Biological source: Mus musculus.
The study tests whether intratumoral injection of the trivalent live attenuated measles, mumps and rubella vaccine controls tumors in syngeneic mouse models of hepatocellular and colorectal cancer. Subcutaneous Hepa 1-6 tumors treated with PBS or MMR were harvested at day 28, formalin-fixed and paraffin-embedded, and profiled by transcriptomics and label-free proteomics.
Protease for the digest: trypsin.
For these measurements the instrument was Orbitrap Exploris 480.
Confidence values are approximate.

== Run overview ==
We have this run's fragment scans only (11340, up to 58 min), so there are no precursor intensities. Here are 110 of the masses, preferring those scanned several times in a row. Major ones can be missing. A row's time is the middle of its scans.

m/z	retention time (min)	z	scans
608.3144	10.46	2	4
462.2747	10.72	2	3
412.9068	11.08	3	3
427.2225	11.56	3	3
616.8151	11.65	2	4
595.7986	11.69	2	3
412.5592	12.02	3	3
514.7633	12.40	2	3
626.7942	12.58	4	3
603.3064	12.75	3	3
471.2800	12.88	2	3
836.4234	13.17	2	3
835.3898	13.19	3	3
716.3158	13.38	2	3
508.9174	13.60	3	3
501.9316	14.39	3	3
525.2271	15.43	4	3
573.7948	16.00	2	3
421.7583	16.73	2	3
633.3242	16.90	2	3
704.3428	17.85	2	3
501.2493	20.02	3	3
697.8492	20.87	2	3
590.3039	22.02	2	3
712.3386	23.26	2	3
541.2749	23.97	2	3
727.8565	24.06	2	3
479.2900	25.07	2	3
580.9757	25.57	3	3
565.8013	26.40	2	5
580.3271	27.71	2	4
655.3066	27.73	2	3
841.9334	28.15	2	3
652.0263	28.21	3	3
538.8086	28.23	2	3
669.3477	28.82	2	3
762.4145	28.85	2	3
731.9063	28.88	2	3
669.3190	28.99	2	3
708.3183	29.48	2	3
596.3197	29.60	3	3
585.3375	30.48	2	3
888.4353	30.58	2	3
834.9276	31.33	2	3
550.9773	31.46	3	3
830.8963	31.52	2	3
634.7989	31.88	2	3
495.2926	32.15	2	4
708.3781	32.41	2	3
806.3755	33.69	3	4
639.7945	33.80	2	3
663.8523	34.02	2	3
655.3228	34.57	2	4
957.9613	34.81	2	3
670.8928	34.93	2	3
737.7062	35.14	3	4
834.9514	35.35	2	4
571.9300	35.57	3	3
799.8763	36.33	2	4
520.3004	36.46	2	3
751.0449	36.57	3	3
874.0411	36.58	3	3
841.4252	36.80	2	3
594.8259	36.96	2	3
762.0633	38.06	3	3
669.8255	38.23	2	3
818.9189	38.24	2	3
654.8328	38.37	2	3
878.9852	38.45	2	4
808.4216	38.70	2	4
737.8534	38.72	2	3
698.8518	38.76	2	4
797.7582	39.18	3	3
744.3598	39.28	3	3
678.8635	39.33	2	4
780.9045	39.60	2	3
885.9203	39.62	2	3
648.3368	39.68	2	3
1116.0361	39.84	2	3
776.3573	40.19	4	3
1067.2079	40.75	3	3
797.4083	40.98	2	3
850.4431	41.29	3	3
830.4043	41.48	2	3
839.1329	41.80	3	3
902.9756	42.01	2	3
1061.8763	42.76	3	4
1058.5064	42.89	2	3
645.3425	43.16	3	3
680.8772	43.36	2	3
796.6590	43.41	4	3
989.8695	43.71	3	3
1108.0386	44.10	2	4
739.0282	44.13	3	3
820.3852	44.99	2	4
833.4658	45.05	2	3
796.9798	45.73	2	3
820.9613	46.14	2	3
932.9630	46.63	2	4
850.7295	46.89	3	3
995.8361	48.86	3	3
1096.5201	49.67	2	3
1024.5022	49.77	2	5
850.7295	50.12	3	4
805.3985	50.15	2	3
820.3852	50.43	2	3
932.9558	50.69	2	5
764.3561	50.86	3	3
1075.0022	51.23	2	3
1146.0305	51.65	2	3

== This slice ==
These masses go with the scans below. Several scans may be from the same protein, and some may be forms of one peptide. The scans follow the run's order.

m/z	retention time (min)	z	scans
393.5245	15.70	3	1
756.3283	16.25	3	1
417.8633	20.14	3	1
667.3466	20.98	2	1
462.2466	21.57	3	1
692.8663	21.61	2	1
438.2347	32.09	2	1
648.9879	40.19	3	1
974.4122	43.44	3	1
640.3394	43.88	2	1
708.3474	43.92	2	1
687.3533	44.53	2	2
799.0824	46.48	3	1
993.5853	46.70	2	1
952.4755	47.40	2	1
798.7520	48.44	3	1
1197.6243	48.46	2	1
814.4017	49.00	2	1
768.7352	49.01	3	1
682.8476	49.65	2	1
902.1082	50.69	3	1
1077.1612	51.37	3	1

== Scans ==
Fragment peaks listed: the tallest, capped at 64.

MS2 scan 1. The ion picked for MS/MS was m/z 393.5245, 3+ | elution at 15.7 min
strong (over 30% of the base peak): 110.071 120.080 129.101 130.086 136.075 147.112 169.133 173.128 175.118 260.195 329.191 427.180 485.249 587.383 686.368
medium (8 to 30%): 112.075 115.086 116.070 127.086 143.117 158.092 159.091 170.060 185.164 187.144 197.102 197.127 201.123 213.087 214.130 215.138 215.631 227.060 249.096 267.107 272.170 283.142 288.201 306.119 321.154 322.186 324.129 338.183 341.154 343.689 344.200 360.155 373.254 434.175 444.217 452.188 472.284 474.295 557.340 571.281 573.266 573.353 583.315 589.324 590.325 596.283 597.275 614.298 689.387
Top hit: EHGQIEFYR
How sure: confident, 99%
From: Vacuolar protein-sorting-associated protein 36 (Vps36, Q91XD6)
Fragment assignments: 136.075 = imm Y; 175.118 = y1; 120.080 = imm F; 485.249 = y3; 110.071 = imm H; 434.175 = b4-18; 614.298 = y4; 452.188 = b4; 249.096 = b2-18; 338.183 = y2; 596.283 = y4-18; 158.092 = y1-17; 321.154 = y2-17; 267.107 = b2; 324.129 = b3; 306.119 = b3-18; 283.142 = b5^2+; 597.275 = y4-17

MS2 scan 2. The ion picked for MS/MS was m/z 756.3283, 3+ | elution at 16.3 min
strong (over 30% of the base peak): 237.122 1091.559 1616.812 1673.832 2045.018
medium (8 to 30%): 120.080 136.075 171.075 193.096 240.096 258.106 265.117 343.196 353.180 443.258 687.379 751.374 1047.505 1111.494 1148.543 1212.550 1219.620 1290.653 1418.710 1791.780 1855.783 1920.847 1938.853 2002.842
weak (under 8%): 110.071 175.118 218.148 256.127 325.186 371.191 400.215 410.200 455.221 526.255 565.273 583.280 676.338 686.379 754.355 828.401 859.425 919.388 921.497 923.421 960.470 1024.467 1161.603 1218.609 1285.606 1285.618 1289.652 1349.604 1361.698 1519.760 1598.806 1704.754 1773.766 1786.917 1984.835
Top hit: TYFSC(+57.02)TSAHTSTGDGTAM(+15.99)VTR
How sure: confident, 99%
From: Succinate dehydrogenase [ubiquinone] flavoprotein subunit, mitochondrial (Sdha, Q8K2B3)
Fragment assignments: 237.122 = a2; 2002.842 = y19; 1938.853 = y19-64; 265.117 = b2; 687.379 = y7-64; 1855.783 = y18; 136.075 = imm Y; 120.080 = imm F; 1791.780 = y18-64; 1212.550 = y12; 1148.543 = y12-64; 1047.505 = y11-64; 751.374 = y7; 1111.494 = y11; 1984.835 = y19-18; 1285.606 = y13-64; 110.071 = imm H; 923.421 = y9; 1349.604 = y13; 175.118 = y1; 859.425 = y9-64; 1024.467 = y10; 960.470 = y10-64; 919.388 = y18-18^2+; 1704.754 = y17-64; 676.338 = y6-18

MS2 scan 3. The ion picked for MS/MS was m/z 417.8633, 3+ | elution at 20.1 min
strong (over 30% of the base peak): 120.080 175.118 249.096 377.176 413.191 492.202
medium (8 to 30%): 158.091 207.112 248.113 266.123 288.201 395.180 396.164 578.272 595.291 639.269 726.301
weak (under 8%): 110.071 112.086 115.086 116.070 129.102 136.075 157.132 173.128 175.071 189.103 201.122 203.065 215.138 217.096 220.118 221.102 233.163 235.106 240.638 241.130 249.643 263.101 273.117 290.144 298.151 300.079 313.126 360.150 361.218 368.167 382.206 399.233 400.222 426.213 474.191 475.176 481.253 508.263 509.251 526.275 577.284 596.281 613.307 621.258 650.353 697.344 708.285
Top hit: QHFISFDSDR
How sure: confident, 99%
From: Sorcin (Sri, Q6P069)
Fragment assignments: 120.080 = imm F; 492.202 = y4; 377.176 = y3; 175.118 = y1; 249.096 = b2-17; 413.191 = b3; 396.164 = b3-17; 639.269 = y5; 266.123 = b2; 248.113 = b2-18; 207.112 = int(SF-28); 158.091 = y1-17; 726.301 = y6; 595.291 = b5-18; 395.180 = b3-18; 290.144 = y2; 110.071 = imm H; 474.191 = y4-18; 273.117 = y2-17; 596.281 = b5-17; 263.101 = int(FD); 475.176 = y4-17; 509.251 = b4-17; 235.106 = int(SF); 526.275 = b4; 613.307 = b5; 708.285 = y6-18; 360.150 = y3-17; 298.151 = b5-18^2+; 508.263 = b4-18; 203.065 = int(DS); 112.086 = imm R-17; 175.071 = int(DS-28); 173.128 = int(IS-28); 201.122 = int(IS); 217.096 = int(SF-18); 621.258 = y5-18

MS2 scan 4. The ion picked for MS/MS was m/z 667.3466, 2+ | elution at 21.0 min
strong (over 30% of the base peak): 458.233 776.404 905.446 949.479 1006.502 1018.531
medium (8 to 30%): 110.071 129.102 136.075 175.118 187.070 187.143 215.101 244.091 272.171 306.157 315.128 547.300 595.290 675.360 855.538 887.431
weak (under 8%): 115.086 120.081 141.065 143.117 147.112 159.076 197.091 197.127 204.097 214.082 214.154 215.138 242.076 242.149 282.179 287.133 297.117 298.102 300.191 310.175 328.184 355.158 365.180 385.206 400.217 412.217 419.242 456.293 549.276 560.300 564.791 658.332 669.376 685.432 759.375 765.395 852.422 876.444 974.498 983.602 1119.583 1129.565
Top hit: (+42.01)-ATIGPSGLHPGER
How sure: confident, 99%
From: Hexokinase-3 (Hk3, Q3TRM8)
Fragment assignments: 1006.502 = y10; 949.479 = y9; 458.233 = y4; 175.118 = y1; 215.101 = b2; 187.070 = int(GE); 595.290 = y5; 110.071 = imm H; 187.143 = int(TI-28); 310.175 = b3-18; 765.395 = y7; 159.076 = int(GE-28); 197.127 = int(TI-18); 328.184 = b3; 852.422 = y8; 560.300 = y11^2+; 300.191 = a3; 215.138 = int(TI); 385.206 = b4; 197.091 = b2-18; 1119.583 = y11; 287.133 = y2-17; 658.332 = prec-18^2+; 876.444 = b9

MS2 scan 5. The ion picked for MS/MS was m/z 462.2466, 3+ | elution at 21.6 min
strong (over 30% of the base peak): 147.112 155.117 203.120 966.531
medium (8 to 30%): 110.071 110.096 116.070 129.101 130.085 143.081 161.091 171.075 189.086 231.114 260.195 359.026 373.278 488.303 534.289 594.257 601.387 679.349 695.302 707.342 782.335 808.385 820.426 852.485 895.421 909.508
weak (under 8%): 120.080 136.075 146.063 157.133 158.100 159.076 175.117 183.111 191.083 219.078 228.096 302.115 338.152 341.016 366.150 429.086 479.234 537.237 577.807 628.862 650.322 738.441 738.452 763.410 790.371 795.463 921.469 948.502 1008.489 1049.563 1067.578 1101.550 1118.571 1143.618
Top hit: VMSTGGGGHLDLLK
How sure: confident, 99%
From: Polyunsaturated fatty acid lipoxygenase ALOX15 (Alox15, P39654)
Fragment assignments: 966.531 = y10; 203.120 = a2; 147.112 = y1; 909.508 = y9; 130.085 = y1-17; 129.101 = y1-18; 161.091 = int(ST-28); 852.485 = y8; 534.289 = y11^2+; 189.086 = int(ST); 601.387 = y5; 231.114 = b2; 260.195 = y2; 488.303 = y4; 171.075 = int(ST-18); 373.278 = y3; 110.071 = imm H; 795.463 = y7; 1067.578 = y11; 1049.563 = y11-18; 738.452 = y6; 191.083 = int(MS-28); 219.078 = int(MS); 577.807 = y12^2+; 159.076 = int(TG)

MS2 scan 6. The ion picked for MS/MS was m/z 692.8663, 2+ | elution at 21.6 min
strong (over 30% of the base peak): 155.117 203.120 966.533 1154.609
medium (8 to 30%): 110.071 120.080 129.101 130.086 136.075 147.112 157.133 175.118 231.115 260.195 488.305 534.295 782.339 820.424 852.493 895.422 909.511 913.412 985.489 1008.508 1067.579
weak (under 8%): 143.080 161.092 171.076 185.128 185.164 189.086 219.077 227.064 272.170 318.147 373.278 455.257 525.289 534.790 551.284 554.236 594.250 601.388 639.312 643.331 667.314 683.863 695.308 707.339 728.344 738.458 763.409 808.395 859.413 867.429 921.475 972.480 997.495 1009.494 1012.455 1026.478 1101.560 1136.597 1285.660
Same neutral mass as scan 5, in a different charge state and at about the same time. Recurring here: scan 5's y4, y5, y6, y8, y9, y10, y11 and y11^2+.
Top hit: VMSTGGGGHLDLLK
How sure: confident, 99%
From: Polyunsaturated fatty acid lipoxygenase ALOX15 (Alox15, P39654)
Fragment assignments: 1154.609 = y12; 203.120 = a2; 966.533 = y10; 231.115 = b2; 1067.579 = y11; 147.112 = y1; 129.101 = y1-18; 909.511 = y9; 110.071 = imm H; 130.086 = y1-17; 534.295 = y11^2+; 260.195 = y2; 488.305 = y4; 852.493 = y8; 1136.597 = y12-18; 1012.455 = b11; 601.388 = y5; 373.278 = y3; 219.077 = int(MS); 738.458 = y6; 171.076 = int(ST-18); 643.331 = y13^2+; 161.092 = int(ST-28); 189.086 = int(ST); 318.147 = b3; 1285.660 = y13; 525.289 = y11-18^2+; 455.257 = y9^2+; 683.863 = prec-18^2+

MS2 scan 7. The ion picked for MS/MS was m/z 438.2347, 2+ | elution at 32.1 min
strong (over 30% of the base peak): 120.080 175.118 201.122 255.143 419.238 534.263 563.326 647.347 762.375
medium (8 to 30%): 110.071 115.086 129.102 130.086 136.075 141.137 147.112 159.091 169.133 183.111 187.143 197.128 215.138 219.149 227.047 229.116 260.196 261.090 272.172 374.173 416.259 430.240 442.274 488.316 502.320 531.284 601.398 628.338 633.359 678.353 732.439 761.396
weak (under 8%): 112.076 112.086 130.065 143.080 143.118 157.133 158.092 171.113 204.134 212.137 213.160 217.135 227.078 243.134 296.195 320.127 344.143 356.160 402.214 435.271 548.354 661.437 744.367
Top hit: LDLDFPR
How sure: confident, 99%
From: Integrin alpha-L (Itgal, P24063)
Fragment assignments: 419.238 = y3; 762.375 = y6; 647.347 = y5; 120.080 = imm F; 175.118 = y1; 534.263 = y4; 201.122 = a2; 255.143 = y2-17; 229.116 = b2; 272.172 = y2; 344.143 = int(DLD); 158.092 = y1-17; 402.214 = y3-17; 112.086 = imm R-17; 744.367 = y6-18

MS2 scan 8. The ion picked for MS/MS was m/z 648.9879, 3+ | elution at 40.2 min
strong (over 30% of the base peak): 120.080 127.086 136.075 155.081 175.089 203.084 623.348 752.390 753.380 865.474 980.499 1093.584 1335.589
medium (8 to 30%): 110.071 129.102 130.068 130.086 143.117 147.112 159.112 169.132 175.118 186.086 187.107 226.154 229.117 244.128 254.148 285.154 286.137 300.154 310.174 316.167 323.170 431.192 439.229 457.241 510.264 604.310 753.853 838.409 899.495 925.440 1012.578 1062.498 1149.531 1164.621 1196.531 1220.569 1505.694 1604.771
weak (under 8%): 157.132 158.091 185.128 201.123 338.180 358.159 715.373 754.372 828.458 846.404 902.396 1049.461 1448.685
Top hit: GPVSVGIDASHSSFFFYK
How sure: confident, 99%
From: Cathepsin S (Ctss, O70370)
Fragment assignments: 155.081 = b2; 127.086 = a2; 1335.589 = y11; 120.080 = imm F; 136.075 = imm Y; 310.174 = y2; 1149.531 = y9; 925.440 = y7; 147.112 = y1; 1062.498 = y8; 129.102 = y1-18; 1220.569 = y10; 300.154 = int(IDA); 110.071 = imm H; 130.086 = y1-17; 244.128 = int(SVG); 457.241 = y3; 254.148 = b3; 226.154 = a3; 838.409 = y6; 286.137 = int(GID); 1604.771 = y14; 1505.694 = y13; 604.310 = y4; 323.170 = b4-18; 846.404 = y15^2+; 1448.685 = y12
Looks chimeric with: MALDIEIATYR (2+), giving 175.118 = y1; 203.084 = b2; 316.167 = b3; 338.180 = y2; 431.192 = b4; 439.229 = y3; 510.264 = y4; 623.348 = y5; 752.390 = y6; 865.474 = y7; 980.499 = y8; 1093.584 = y9; 1164.621 = y10

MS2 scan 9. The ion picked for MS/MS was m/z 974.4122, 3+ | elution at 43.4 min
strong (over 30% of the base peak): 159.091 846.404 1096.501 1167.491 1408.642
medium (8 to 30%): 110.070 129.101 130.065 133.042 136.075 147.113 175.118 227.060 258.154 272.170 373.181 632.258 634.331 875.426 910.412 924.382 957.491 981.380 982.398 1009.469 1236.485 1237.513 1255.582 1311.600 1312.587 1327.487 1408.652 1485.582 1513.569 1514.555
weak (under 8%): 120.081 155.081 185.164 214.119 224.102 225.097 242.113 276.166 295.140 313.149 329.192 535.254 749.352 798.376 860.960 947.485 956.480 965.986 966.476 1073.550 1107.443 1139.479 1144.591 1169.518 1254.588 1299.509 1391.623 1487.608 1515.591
Top hit: TRDGSDYEGWC(+57.02)WPGSASYPDFTNPR
How sure: confident, 99%
From: Neutral alpha-glucosidase AB (Ganab, Q8BHN3)
Fragment assignments: 846.404 = y7; 159.091 = imm W; 1096.501 = y9; 634.331 = y5; 1009.469 = y8; 1485.582 = a12; 1327.487 = b11; 136.075 = imm Y; 1408.652 = y13; 373.181 = b3; 981.380 = b9; 632.258 = b6; 175.118 = y1; 272.170 = y2; 133.042 = imm C(cam); 1513.569 = b12; 1237.513 = y21-18^2+; 258.154 = b2; 1311.600 = y12; 224.102 = int(PGS-18); 242.113 = int(PGS); 155.081 = int(PG); 120.081 = imm F; 1391.623 = y13-17; 749.352 = y6; 295.140 = int(TNP-18); 1254.588 = y11; 313.149 = int(TNP)

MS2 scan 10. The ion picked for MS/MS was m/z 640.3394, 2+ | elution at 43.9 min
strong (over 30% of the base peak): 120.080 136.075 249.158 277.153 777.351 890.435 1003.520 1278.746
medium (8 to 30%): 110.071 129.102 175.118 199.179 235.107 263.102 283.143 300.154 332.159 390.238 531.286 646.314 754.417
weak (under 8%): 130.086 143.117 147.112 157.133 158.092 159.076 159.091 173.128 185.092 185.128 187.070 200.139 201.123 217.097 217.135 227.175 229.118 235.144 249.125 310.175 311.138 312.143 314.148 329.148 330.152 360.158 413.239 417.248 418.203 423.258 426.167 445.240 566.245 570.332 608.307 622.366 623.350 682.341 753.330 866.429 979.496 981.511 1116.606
Top hit: YLLLMDLQDR
How sure: confident, 99%
From: NADP-dependent malic enzyme (Me1, P06801)
Fragment assignments: 136.075 = imm Y; 1003.520 = y8; 249.158 = a2; 777.351 = y6; 890.435 = y7; 277.153 = b2; 531.286 = y4; 175.118 = y1; 646.314 = y5; 199.179 = int(LL-28); 390.238 = b3; 227.175 = int(LL); 1116.606 = y9; 201.123 = int(DL-28); 229.118 = int(DL); 158.092 = y1-17; 360.158 = int(LMD); 418.203 = y3

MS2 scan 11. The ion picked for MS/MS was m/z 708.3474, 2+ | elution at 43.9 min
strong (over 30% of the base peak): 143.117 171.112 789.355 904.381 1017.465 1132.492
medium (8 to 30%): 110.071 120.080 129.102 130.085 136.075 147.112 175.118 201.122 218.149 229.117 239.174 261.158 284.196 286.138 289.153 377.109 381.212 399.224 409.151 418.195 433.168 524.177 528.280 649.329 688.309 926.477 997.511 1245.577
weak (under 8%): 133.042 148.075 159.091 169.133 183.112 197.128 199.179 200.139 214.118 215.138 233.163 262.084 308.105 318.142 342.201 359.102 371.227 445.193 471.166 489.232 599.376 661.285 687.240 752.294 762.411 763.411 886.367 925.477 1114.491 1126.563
Top hit: GLLDIDTC(+57.02)FYAK
How sure: confident, 99%
From: Polyunsaturated fatty acid lipoxygenase ALOX15 (Alox15, P39654)
Fragment assignments: 143.117 = a2; 904.381 = y7; 1132.492 = y9; 171.112 = b2; 789.355 = y6; 1017.465 = y8; 381.212 = y3; 120.080 = imm F; 229.117 = int(LD); 136.075 = imm Y; 528.280 = y4; 201.122 = y2-17; 129.102 = y1-18; 399.224 = b4; 147.112 = y1; 688.309 = y5; 1245.577 = y10; 218.149 = y2; 284.196 = b3; 377.109 = int(DTC(+57.02)); 524.177 = int(DTC(+57.02)F); 130.085 = y1-17; 409.151 = int(TC(+57.02)F); 308.105 = int(C(+57.02)F); 886.367 = y7-18; 471.166 = int(C(+57.02)FY); 359.102 = int(DTC(+57.02)-18); 262.084 = int(TC(+57.02)); 200.139 = y2-18; 133.042 = imm C(cam); 445.193 = int(DIDT); 342.201 = int(LLD); 1114.491 = y9-18; 371.227 = a4

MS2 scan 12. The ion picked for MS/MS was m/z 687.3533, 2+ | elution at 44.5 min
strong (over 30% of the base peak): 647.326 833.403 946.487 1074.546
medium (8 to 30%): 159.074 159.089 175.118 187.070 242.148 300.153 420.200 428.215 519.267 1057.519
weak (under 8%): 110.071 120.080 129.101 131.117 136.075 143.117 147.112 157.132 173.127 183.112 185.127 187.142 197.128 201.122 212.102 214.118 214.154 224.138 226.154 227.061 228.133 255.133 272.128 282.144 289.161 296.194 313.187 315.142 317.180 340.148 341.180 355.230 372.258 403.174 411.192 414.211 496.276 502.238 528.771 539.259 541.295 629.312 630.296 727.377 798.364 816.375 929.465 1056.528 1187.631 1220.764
Top hit: DALQLWQVMNR
How sure: confident, 99%
From: Polyunsaturated fatty acid lipoxygenase ALOX15 (Alox15, P39654)
Fragment assignments: 833.403 = y6; 946.487 = y7; 1074.546 = y8; 647.326 = y5; 187.070 = b2; 242.148 = int(LQ); 300.153 = b3; 519.267 = y4; 420.200 = y3; 428.215 = b4; 1057.519 = y8-17; 175.118 = y1; 159.074 = a2; 159.089 = imm W; 289.161 = y2; 630.296 = y5-17; 315.142 = int(WQ); 816.375 = y6-17; 541.295 = b5; 214.154 = int(LQ-28); 929.465 = y7-17; 1187.631 = y9; 403.174 = y3-17; 282.144 = b3-18; 414.211 = int(WQV); 313.187 = int(ALQ); 502.238 = y4-17; 157.132 = int(AL-28); 228.133 = int(QV); 355.230 = int(LQL); 727.377 = b6; 185.127 = int(AL)

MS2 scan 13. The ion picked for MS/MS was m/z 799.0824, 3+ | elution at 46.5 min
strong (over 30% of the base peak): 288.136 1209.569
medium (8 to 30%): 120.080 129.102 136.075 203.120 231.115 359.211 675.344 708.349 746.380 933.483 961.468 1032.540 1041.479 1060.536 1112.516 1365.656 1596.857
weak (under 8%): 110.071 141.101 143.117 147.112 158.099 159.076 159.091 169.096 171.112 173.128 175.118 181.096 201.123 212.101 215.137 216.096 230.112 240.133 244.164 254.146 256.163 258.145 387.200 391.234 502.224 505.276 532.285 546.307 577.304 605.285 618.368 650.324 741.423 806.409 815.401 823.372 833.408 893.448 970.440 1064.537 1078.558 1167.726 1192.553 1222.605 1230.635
Top hit: RLEFEASQVLGTMDTVINFPK
How sure: confident, 99%
From: Polyunsaturated fatty acid lipoxygenase ALOX15 (Alox15, P39654)
Fragment assignments: 961.468 = b8; 120.080 = imm F; 129.102 = y1-18; 1060.536 = b9; 1032.540 = a9; 675.344 = b5; 746.380 = b6; 244.164 = y2; 1222.605 = y11; 815.401 = b7-18; 833.408 = b7; 147.112 = y1; 505.276 = y4; 1064.537 = y9; 1230.635 = b11; 546.307 = b4; 391.234 = y3

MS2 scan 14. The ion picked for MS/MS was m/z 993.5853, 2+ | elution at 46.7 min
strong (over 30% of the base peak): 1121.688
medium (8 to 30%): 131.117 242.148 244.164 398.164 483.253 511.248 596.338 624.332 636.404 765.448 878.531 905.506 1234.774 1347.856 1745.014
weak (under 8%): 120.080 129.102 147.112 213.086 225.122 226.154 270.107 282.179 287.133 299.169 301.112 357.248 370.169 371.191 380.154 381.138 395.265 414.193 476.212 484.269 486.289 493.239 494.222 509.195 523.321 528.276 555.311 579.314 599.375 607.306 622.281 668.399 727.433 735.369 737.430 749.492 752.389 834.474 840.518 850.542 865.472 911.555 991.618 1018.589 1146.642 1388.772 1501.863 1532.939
Top hit: LQPDGQLLPIAIQLELPK
How sure: confident, 99%
From: Polyunsaturated fatty acid lipoxygenase ALOX15 (Alox15, P39654)
Fragment assignments: 1121.688 = y10; 624.332 = int(PDGQLL); 1745.014 = y16; 398.164 = int(QPDG); 1234.774 = y11; 511.248 = b5; 244.164 = y2; 242.148 = b2; 1347.856 = y12; 483.253 = a5; 636.404 = int(PIAIQL); 523.321 = int(PIAIQ); 911.555 = y8; 270.107 = int(PDG); 494.222 = b5-17; 727.433 = y6; 225.122 = b2-17; 1146.642 = b11; 395.265 = int(LPIA); 357.248 = y3; 622.281 = b6-17; 840.518 = y7; 282.179 = int(PIA); 213.086 = int(PD); 865.472 = b8; 1532.939 = y14; 599.375 = y5; 299.169 = int(GQL); 752.389 = b7; 301.112 = int(DGQ); 414.193 = int(DGQL); 129.102 = y1-18; 493.239 = b5-18; 486.289 = y4; 147.112 = y1; 371.191 = int(QLE); 226.154 = y2-18; 735.369 = b7-17

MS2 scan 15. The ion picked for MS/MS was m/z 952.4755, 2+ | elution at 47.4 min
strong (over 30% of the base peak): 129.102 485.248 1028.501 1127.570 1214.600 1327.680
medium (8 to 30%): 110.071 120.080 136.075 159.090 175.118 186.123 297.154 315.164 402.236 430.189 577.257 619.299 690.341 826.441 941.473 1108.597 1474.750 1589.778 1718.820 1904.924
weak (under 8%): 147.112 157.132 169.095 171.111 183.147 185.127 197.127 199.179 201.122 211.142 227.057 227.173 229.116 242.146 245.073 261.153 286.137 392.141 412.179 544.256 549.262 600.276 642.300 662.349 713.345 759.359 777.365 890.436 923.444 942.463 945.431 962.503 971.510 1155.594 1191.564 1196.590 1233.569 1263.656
Top hit: GKEDFLSVSDIIDYFR
How sure: confident, 99%
From: Lymphocyte cytosolic protein 2 (Lcp2, Q60787)
Fragment assignments: 1214.600 = y10; 1028.501 = y8; 1327.680 = y11; 1127.570 = y9; 485.248 = y3; 120.080 = imm F; 1474.750 = y12; 826.441 = y6; 1589.778 = y13; 186.123 = b2; 175.118 = y1; 1718.820 = y14; 136.075 = imm Y; 690.341 = b6; 430.189 = b4; 315.164 = b3; 941.473 = y7; 297.154 = b3-18; 577.257 = b5; 600.276 = y4; 392.141 = int(EDF); 662.349 = a6; 201.122 = int(LS); 549.262 = a5; 245.073 = int(ED); 227.173 = int(II); 759.359 = b7-18; 169.095 = b2-17; 412.179 = b4-18; 1196.590 = y10-18; 229.116 = int(DI); 199.179 = int(II-28)

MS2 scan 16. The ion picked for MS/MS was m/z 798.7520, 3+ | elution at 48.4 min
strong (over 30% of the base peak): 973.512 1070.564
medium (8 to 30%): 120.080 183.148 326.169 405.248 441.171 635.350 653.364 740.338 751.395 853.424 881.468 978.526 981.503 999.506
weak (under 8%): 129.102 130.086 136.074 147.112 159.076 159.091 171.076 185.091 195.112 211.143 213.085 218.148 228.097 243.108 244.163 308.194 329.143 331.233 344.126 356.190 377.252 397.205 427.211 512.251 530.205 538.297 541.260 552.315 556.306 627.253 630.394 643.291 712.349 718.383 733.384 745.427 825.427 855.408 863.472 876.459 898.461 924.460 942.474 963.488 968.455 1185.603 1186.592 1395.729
Top hit: TGSTPPPIFTPLDPPMDWLLAK
How sure: confident, 99%
From: Polyunsaturated fatty acid lipoxygenase ALOX15 (Alox15, P39654)
Fragment assignments: 1070.564 = y9; 973.512 = y8; 326.169 = int(PLD); 120.080 = imm F; 183.148 = int(PI-28); 740.338 = int(PPMDWL); 405.248 = int(PPPI); 653.364 = int(PPPIFT); 751.395 = b8; 981.503 = b10-18; 999.506 = b10; 129.102 = y1-18; 552.315 = int(PPPIF); 147.112 = y1; 630.394 = y5; 876.459 = y7; 211.143 = int(PI); 218.148 = y2; 898.461 = b9; 329.143 = b4-18; 159.091 = imm W; 159.076 = b2; 1395.729 = y12; 556.306 = int(PPIFT); 185.091 = int(DP-28); 733.384 = b8-18; 344.126 = int(PMD); 228.097 = b3-18; 627.253 = int(PPMDW); 643.291 = int(PMDWL); 331.233 = y3; 130.086 = y1-17; 308.194 = int(PPI); 745.427 = y6; 541.260 = b6; 213.085 = int(DP); 530.205 = int(PMDW); 195.112 = int(PP)

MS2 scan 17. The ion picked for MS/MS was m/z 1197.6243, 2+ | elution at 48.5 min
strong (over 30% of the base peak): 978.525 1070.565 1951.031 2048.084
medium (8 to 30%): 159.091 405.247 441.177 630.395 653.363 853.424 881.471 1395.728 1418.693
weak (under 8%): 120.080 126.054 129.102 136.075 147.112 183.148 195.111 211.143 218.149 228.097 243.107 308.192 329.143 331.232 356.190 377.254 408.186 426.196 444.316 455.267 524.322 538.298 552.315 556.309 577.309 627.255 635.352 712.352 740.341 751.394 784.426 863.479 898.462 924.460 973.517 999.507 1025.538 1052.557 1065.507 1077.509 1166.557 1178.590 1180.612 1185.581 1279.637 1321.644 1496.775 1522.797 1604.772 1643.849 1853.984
Same neutral mass as scan 16, in a different charge state and at about the same time. Recurring here: scan 16's b10, y1, y2, y3, y5, y8, y9 and y12.
Top hit: TGSTPPPIFTPLDPPMDWLLAK
How sure: confident, 99%
From: Polyunsaturated fatty acid lipoxygenase ALOX15 (Alox15, P39654)
Fragment assignments: 1070.565 = y9; 2048.084 = y18; 1951.031 = y17; 1395.728 = y12; 405.247 = int(PPPI); 441.177 = int(DPPM); 653.363 = int(PPPIFT); 159.091 = imm W; 630.395 = y5; 552.315 = int(PPPIF); 740.341 = int(PPMDWL); 1853.984 = y16; 331.232 = y3; 120.080 = imm F; 218.149 = y2; 556.309 = int(PPIFT); 426.196 = b5-18; 1496.775 = y13; 329.143 = b4-18; 147.112 = y1; 183.148 = int(PI-28); 627.255 = int(PPMDW); 1643.849 = y14; 444.316 = y4; 999.507 = b10; 211.143 = int(PI); 228.097 = b3-18; 129.102 = y1-18; 751.394 = b8; 973.517 = y8; 195.111 = int(PP); 898.462 = b9; 1052.557 = y9-18; 455.267 = int(PPIF); 1185.581 = y10

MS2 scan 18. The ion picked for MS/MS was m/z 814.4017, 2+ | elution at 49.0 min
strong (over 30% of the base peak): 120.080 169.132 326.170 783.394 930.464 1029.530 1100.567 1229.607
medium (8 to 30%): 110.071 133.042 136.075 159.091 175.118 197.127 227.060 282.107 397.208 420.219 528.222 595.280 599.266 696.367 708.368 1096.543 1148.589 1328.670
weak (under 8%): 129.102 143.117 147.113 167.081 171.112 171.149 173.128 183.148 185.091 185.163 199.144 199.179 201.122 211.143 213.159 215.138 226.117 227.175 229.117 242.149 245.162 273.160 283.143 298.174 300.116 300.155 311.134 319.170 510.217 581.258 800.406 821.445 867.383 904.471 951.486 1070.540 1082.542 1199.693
Top hit: DSPVEAVFSYLTGSR
How sure: confident, 99%
From: Nuclear pore complex protein Nup98-Nup96 (Nup98, A0A1B0GSX7)
Fragment assignments: 930.464 = y8; 1229.607 = y11; 1100.567 = y10; 1029.530 = y9; 120.080 = imm F; 783.394 = y7; 326.170 = int(PVE); 169.132 = int(PV-28); 136.075 = imm Y; 197.127 = int(PV); 282.107 = b3-18; 397.208 = int(PVEA); 175.118 = y1; 599.266 = b6; 420.219 = y4; 1328.670 = y12; 696.367 = y6; 528.222 = b5; 201.122 = int(VE-28); 319.170 = y3; 581.258 = b6-18; 300.155 = int(VEA); 300.116 = b3; 143.117 = int(AV-28); 229.117 = int(VE); 510.217 = b5-18; 1082.542 = y10-18; 215.138 = int(LT); 171.112 = int(AV); 167.081 = int(SP-18); 185.091 = int(SP)

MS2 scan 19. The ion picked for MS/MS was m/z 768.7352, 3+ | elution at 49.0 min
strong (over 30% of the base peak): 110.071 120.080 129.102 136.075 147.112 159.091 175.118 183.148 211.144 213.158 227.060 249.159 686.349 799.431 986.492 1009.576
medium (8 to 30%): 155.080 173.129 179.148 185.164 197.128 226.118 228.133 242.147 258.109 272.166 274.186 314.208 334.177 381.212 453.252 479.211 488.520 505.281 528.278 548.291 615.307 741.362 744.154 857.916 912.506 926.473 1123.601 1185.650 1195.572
Top hit: LYGFLQSGDSLNPLLASFFSK
How sure: confident, 99%
From: Serine/threonine-protein phosphatase 6 regulatory subunit 1 (Ppp6r1, Q7TSI3)
Fragment assignments: 120.080 = imm F; 686.349 = y6; 799.431 = y7; 136.075 = imm Y; 249.159 = a2; 1009.576 = y9; 211.144 = int(PL); 129.102 = y1-18; 183.148 = int(PL-28); 147.112 = y1; 381.212 = y3; 912.506 = y8; 228.133 = int(LN); 615.307 = y5; 334.177 = b3; 242.147 = int(LQ); 505.281 = y9^2+; 528.278 = y4; 1123.601 = y10

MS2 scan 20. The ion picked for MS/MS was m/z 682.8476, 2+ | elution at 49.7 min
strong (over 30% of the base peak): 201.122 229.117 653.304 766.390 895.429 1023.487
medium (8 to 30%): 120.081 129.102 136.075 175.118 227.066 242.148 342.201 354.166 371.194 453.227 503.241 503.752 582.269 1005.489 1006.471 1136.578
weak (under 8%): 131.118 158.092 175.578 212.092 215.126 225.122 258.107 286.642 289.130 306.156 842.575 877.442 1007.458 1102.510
Top hit: DLLQELAEFMR
How sure: confident, 99%
From: Rho GTPase activating protein 4 (Arhgap4, B1AUY3)
Fragment assignments: 895.429 = y7; 1023.487 = y8; 766.390 = y6; 201.122 = a2; 653.304 = y5; 229.117 = b2; 175.118 = y1; 1006.471 = y8-17; 453.227 = y3; 1136.578 = y9; 242.148 = int(LQ); 120.081 = imm F; 582.269 = y4; 503.241 = y8-18^2+; 342.201 = b3; 371.194 = int(LQE); 258.107 = int(QE); 306.156 = y2; 289.130 = y2-17; 158.092 = y1-17

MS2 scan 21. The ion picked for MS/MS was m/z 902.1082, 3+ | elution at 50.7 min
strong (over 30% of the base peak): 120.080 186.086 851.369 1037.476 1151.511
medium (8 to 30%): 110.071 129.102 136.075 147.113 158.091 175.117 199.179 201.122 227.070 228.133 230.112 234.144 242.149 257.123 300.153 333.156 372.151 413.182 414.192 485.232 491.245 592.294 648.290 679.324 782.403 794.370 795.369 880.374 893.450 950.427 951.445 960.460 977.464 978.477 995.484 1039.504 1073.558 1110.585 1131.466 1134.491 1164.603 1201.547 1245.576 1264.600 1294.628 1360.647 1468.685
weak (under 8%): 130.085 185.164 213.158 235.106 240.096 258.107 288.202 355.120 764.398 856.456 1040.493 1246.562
Top hit: NAADLYFSLLQGFINSVGDSTQESK
How sure: confident, 99%
From: BRO1 domain-containing protein BROX (Brox, Q8K2Q7)
Fragment assignments: 851.369 = y8; 120.080 = imm F; 1151.511 = y11; 186.086 = b2; 1037.476 = y10; 136.075 = imm Y; 158.091 = a2; 372.151 = b4; 950.427 = y9; 228.133 = int(IN); 679.324 = y6; 592.294 = y5; 795.369 = b7; 242.149 = int(LQ); 129.102 = y1-18; 257.123 = b3; 648.290 = b6; 147.113 = y1; 234.144 = y2; 485.232 = b5; 1264.600 = y12; 201.122 = int(SL); 300.153 = int(ADL); 995.484 = b9; 491.245 = y4; 230.112 = int(TQ); 1468.685 = y14; 1134.491 = y11-17; 977.464 = b9-18; 333.156 = int(QGF); 258.107 = int(QE); 240.096 = b3-17; 355.120 = b4-17; 130.085 = y1-17; 235.106 = int(FS)

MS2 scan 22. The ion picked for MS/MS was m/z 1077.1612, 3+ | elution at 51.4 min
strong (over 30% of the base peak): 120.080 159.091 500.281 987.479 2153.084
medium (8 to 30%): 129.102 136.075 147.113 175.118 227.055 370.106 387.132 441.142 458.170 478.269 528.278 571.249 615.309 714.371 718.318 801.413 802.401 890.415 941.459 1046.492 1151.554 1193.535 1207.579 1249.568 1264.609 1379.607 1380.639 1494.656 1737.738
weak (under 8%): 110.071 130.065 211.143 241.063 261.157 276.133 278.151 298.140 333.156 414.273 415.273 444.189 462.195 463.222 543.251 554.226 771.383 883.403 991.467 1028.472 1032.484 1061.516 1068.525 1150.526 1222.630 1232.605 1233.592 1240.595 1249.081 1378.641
Top hit: QGFEPPSFVGWFLGWDDNYWSVDPLDR
How sure: confident, 99%
From: Gelsolin (Gsn, P13020)
Fragment assignments: 500.281 = y4; 987.479 = y8; 159.091 = imm W; 120.080 = imm F; 175.118 = y1; 615.309 = y5; 801.413 = y7; 1494.656 = y12; 890.415 = b8; 1046.492 = b10; 1264.609 = y10; 136.075 = imm Y; 1737.738 = y14; 714.371 = y6; 528.278 = int(PPSFV); 1379.607 = y11; 261.157 = int(FL); 1028.472 = b10-18; 211.143 = int(PL); 333.156 = b3; 444.189 = b4-18; 462.195 = b4

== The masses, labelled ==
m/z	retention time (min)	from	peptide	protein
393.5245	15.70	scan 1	EHGQIEFYR	Vps36
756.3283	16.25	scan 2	TYFSC(+57.02)TSAHTSTGDGTAM(+15.99)VTR	Sdha
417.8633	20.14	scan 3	QHFISFDSDR	Sri
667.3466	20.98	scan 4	(+42.01)-ATIGPSGLHPGER	Hk3
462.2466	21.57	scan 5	VMSTGGGGHLDLLK	Alox15
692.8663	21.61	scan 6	VMSTGGGGHLDLLK	Alox15
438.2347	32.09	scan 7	LDLDFPR	Itgal
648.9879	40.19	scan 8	GPVSVGIDASHSSFFFYK	Ctss
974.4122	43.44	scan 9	TRDGSDYEGWC(+57.02)WPGSASYPDFTNPR	Ganab
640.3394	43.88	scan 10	YLLLMDLQDR	Me1
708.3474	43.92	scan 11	GLLDIDTC(+57.02)FYAK	Alox15
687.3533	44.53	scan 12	DALQLWQVMNR	Alox15
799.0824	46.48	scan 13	RLEFEASQVLGTMDTVINFPK	Alox15
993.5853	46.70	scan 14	LQPDGQLLPIAIQLELPK	Alox15
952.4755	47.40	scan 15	GKEDFLSVSDIIDYFR	Lcp2
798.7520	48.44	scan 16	TGSTPPPIFTPLDPPMDWLLAK	Alox15
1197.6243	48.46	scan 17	TGSTPPPIFTPLDPPMDWLLAK	Alox15
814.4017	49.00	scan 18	DSPVEAVFSYLTGSR	Nup98
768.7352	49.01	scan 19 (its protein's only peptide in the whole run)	LYGFLQSGDSLNPLLASFFSK	Ppp6r1 (rests on one peptide)
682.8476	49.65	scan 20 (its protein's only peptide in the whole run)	DLLQELAEFMR	Arhgap4 (rests on one peptide)
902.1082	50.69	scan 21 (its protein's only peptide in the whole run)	NAADLYFSLLQGFINSVGDSTQESK	Brox (rests on one peptide)
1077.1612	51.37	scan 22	QGFEPPSFVGWFLGWDDNYWSVDPLDR	Gsn

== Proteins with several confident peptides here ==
- Scans 5, 6, 11, 12, 13, 14, 16 and 17: 6 peptides of Polyunsaturated fatty acid lipoxygenase ALOX15 (Alox15, P39654). These scans cover residues 172-192, 306-345, 418-431 and 452-474 of its 663 residues.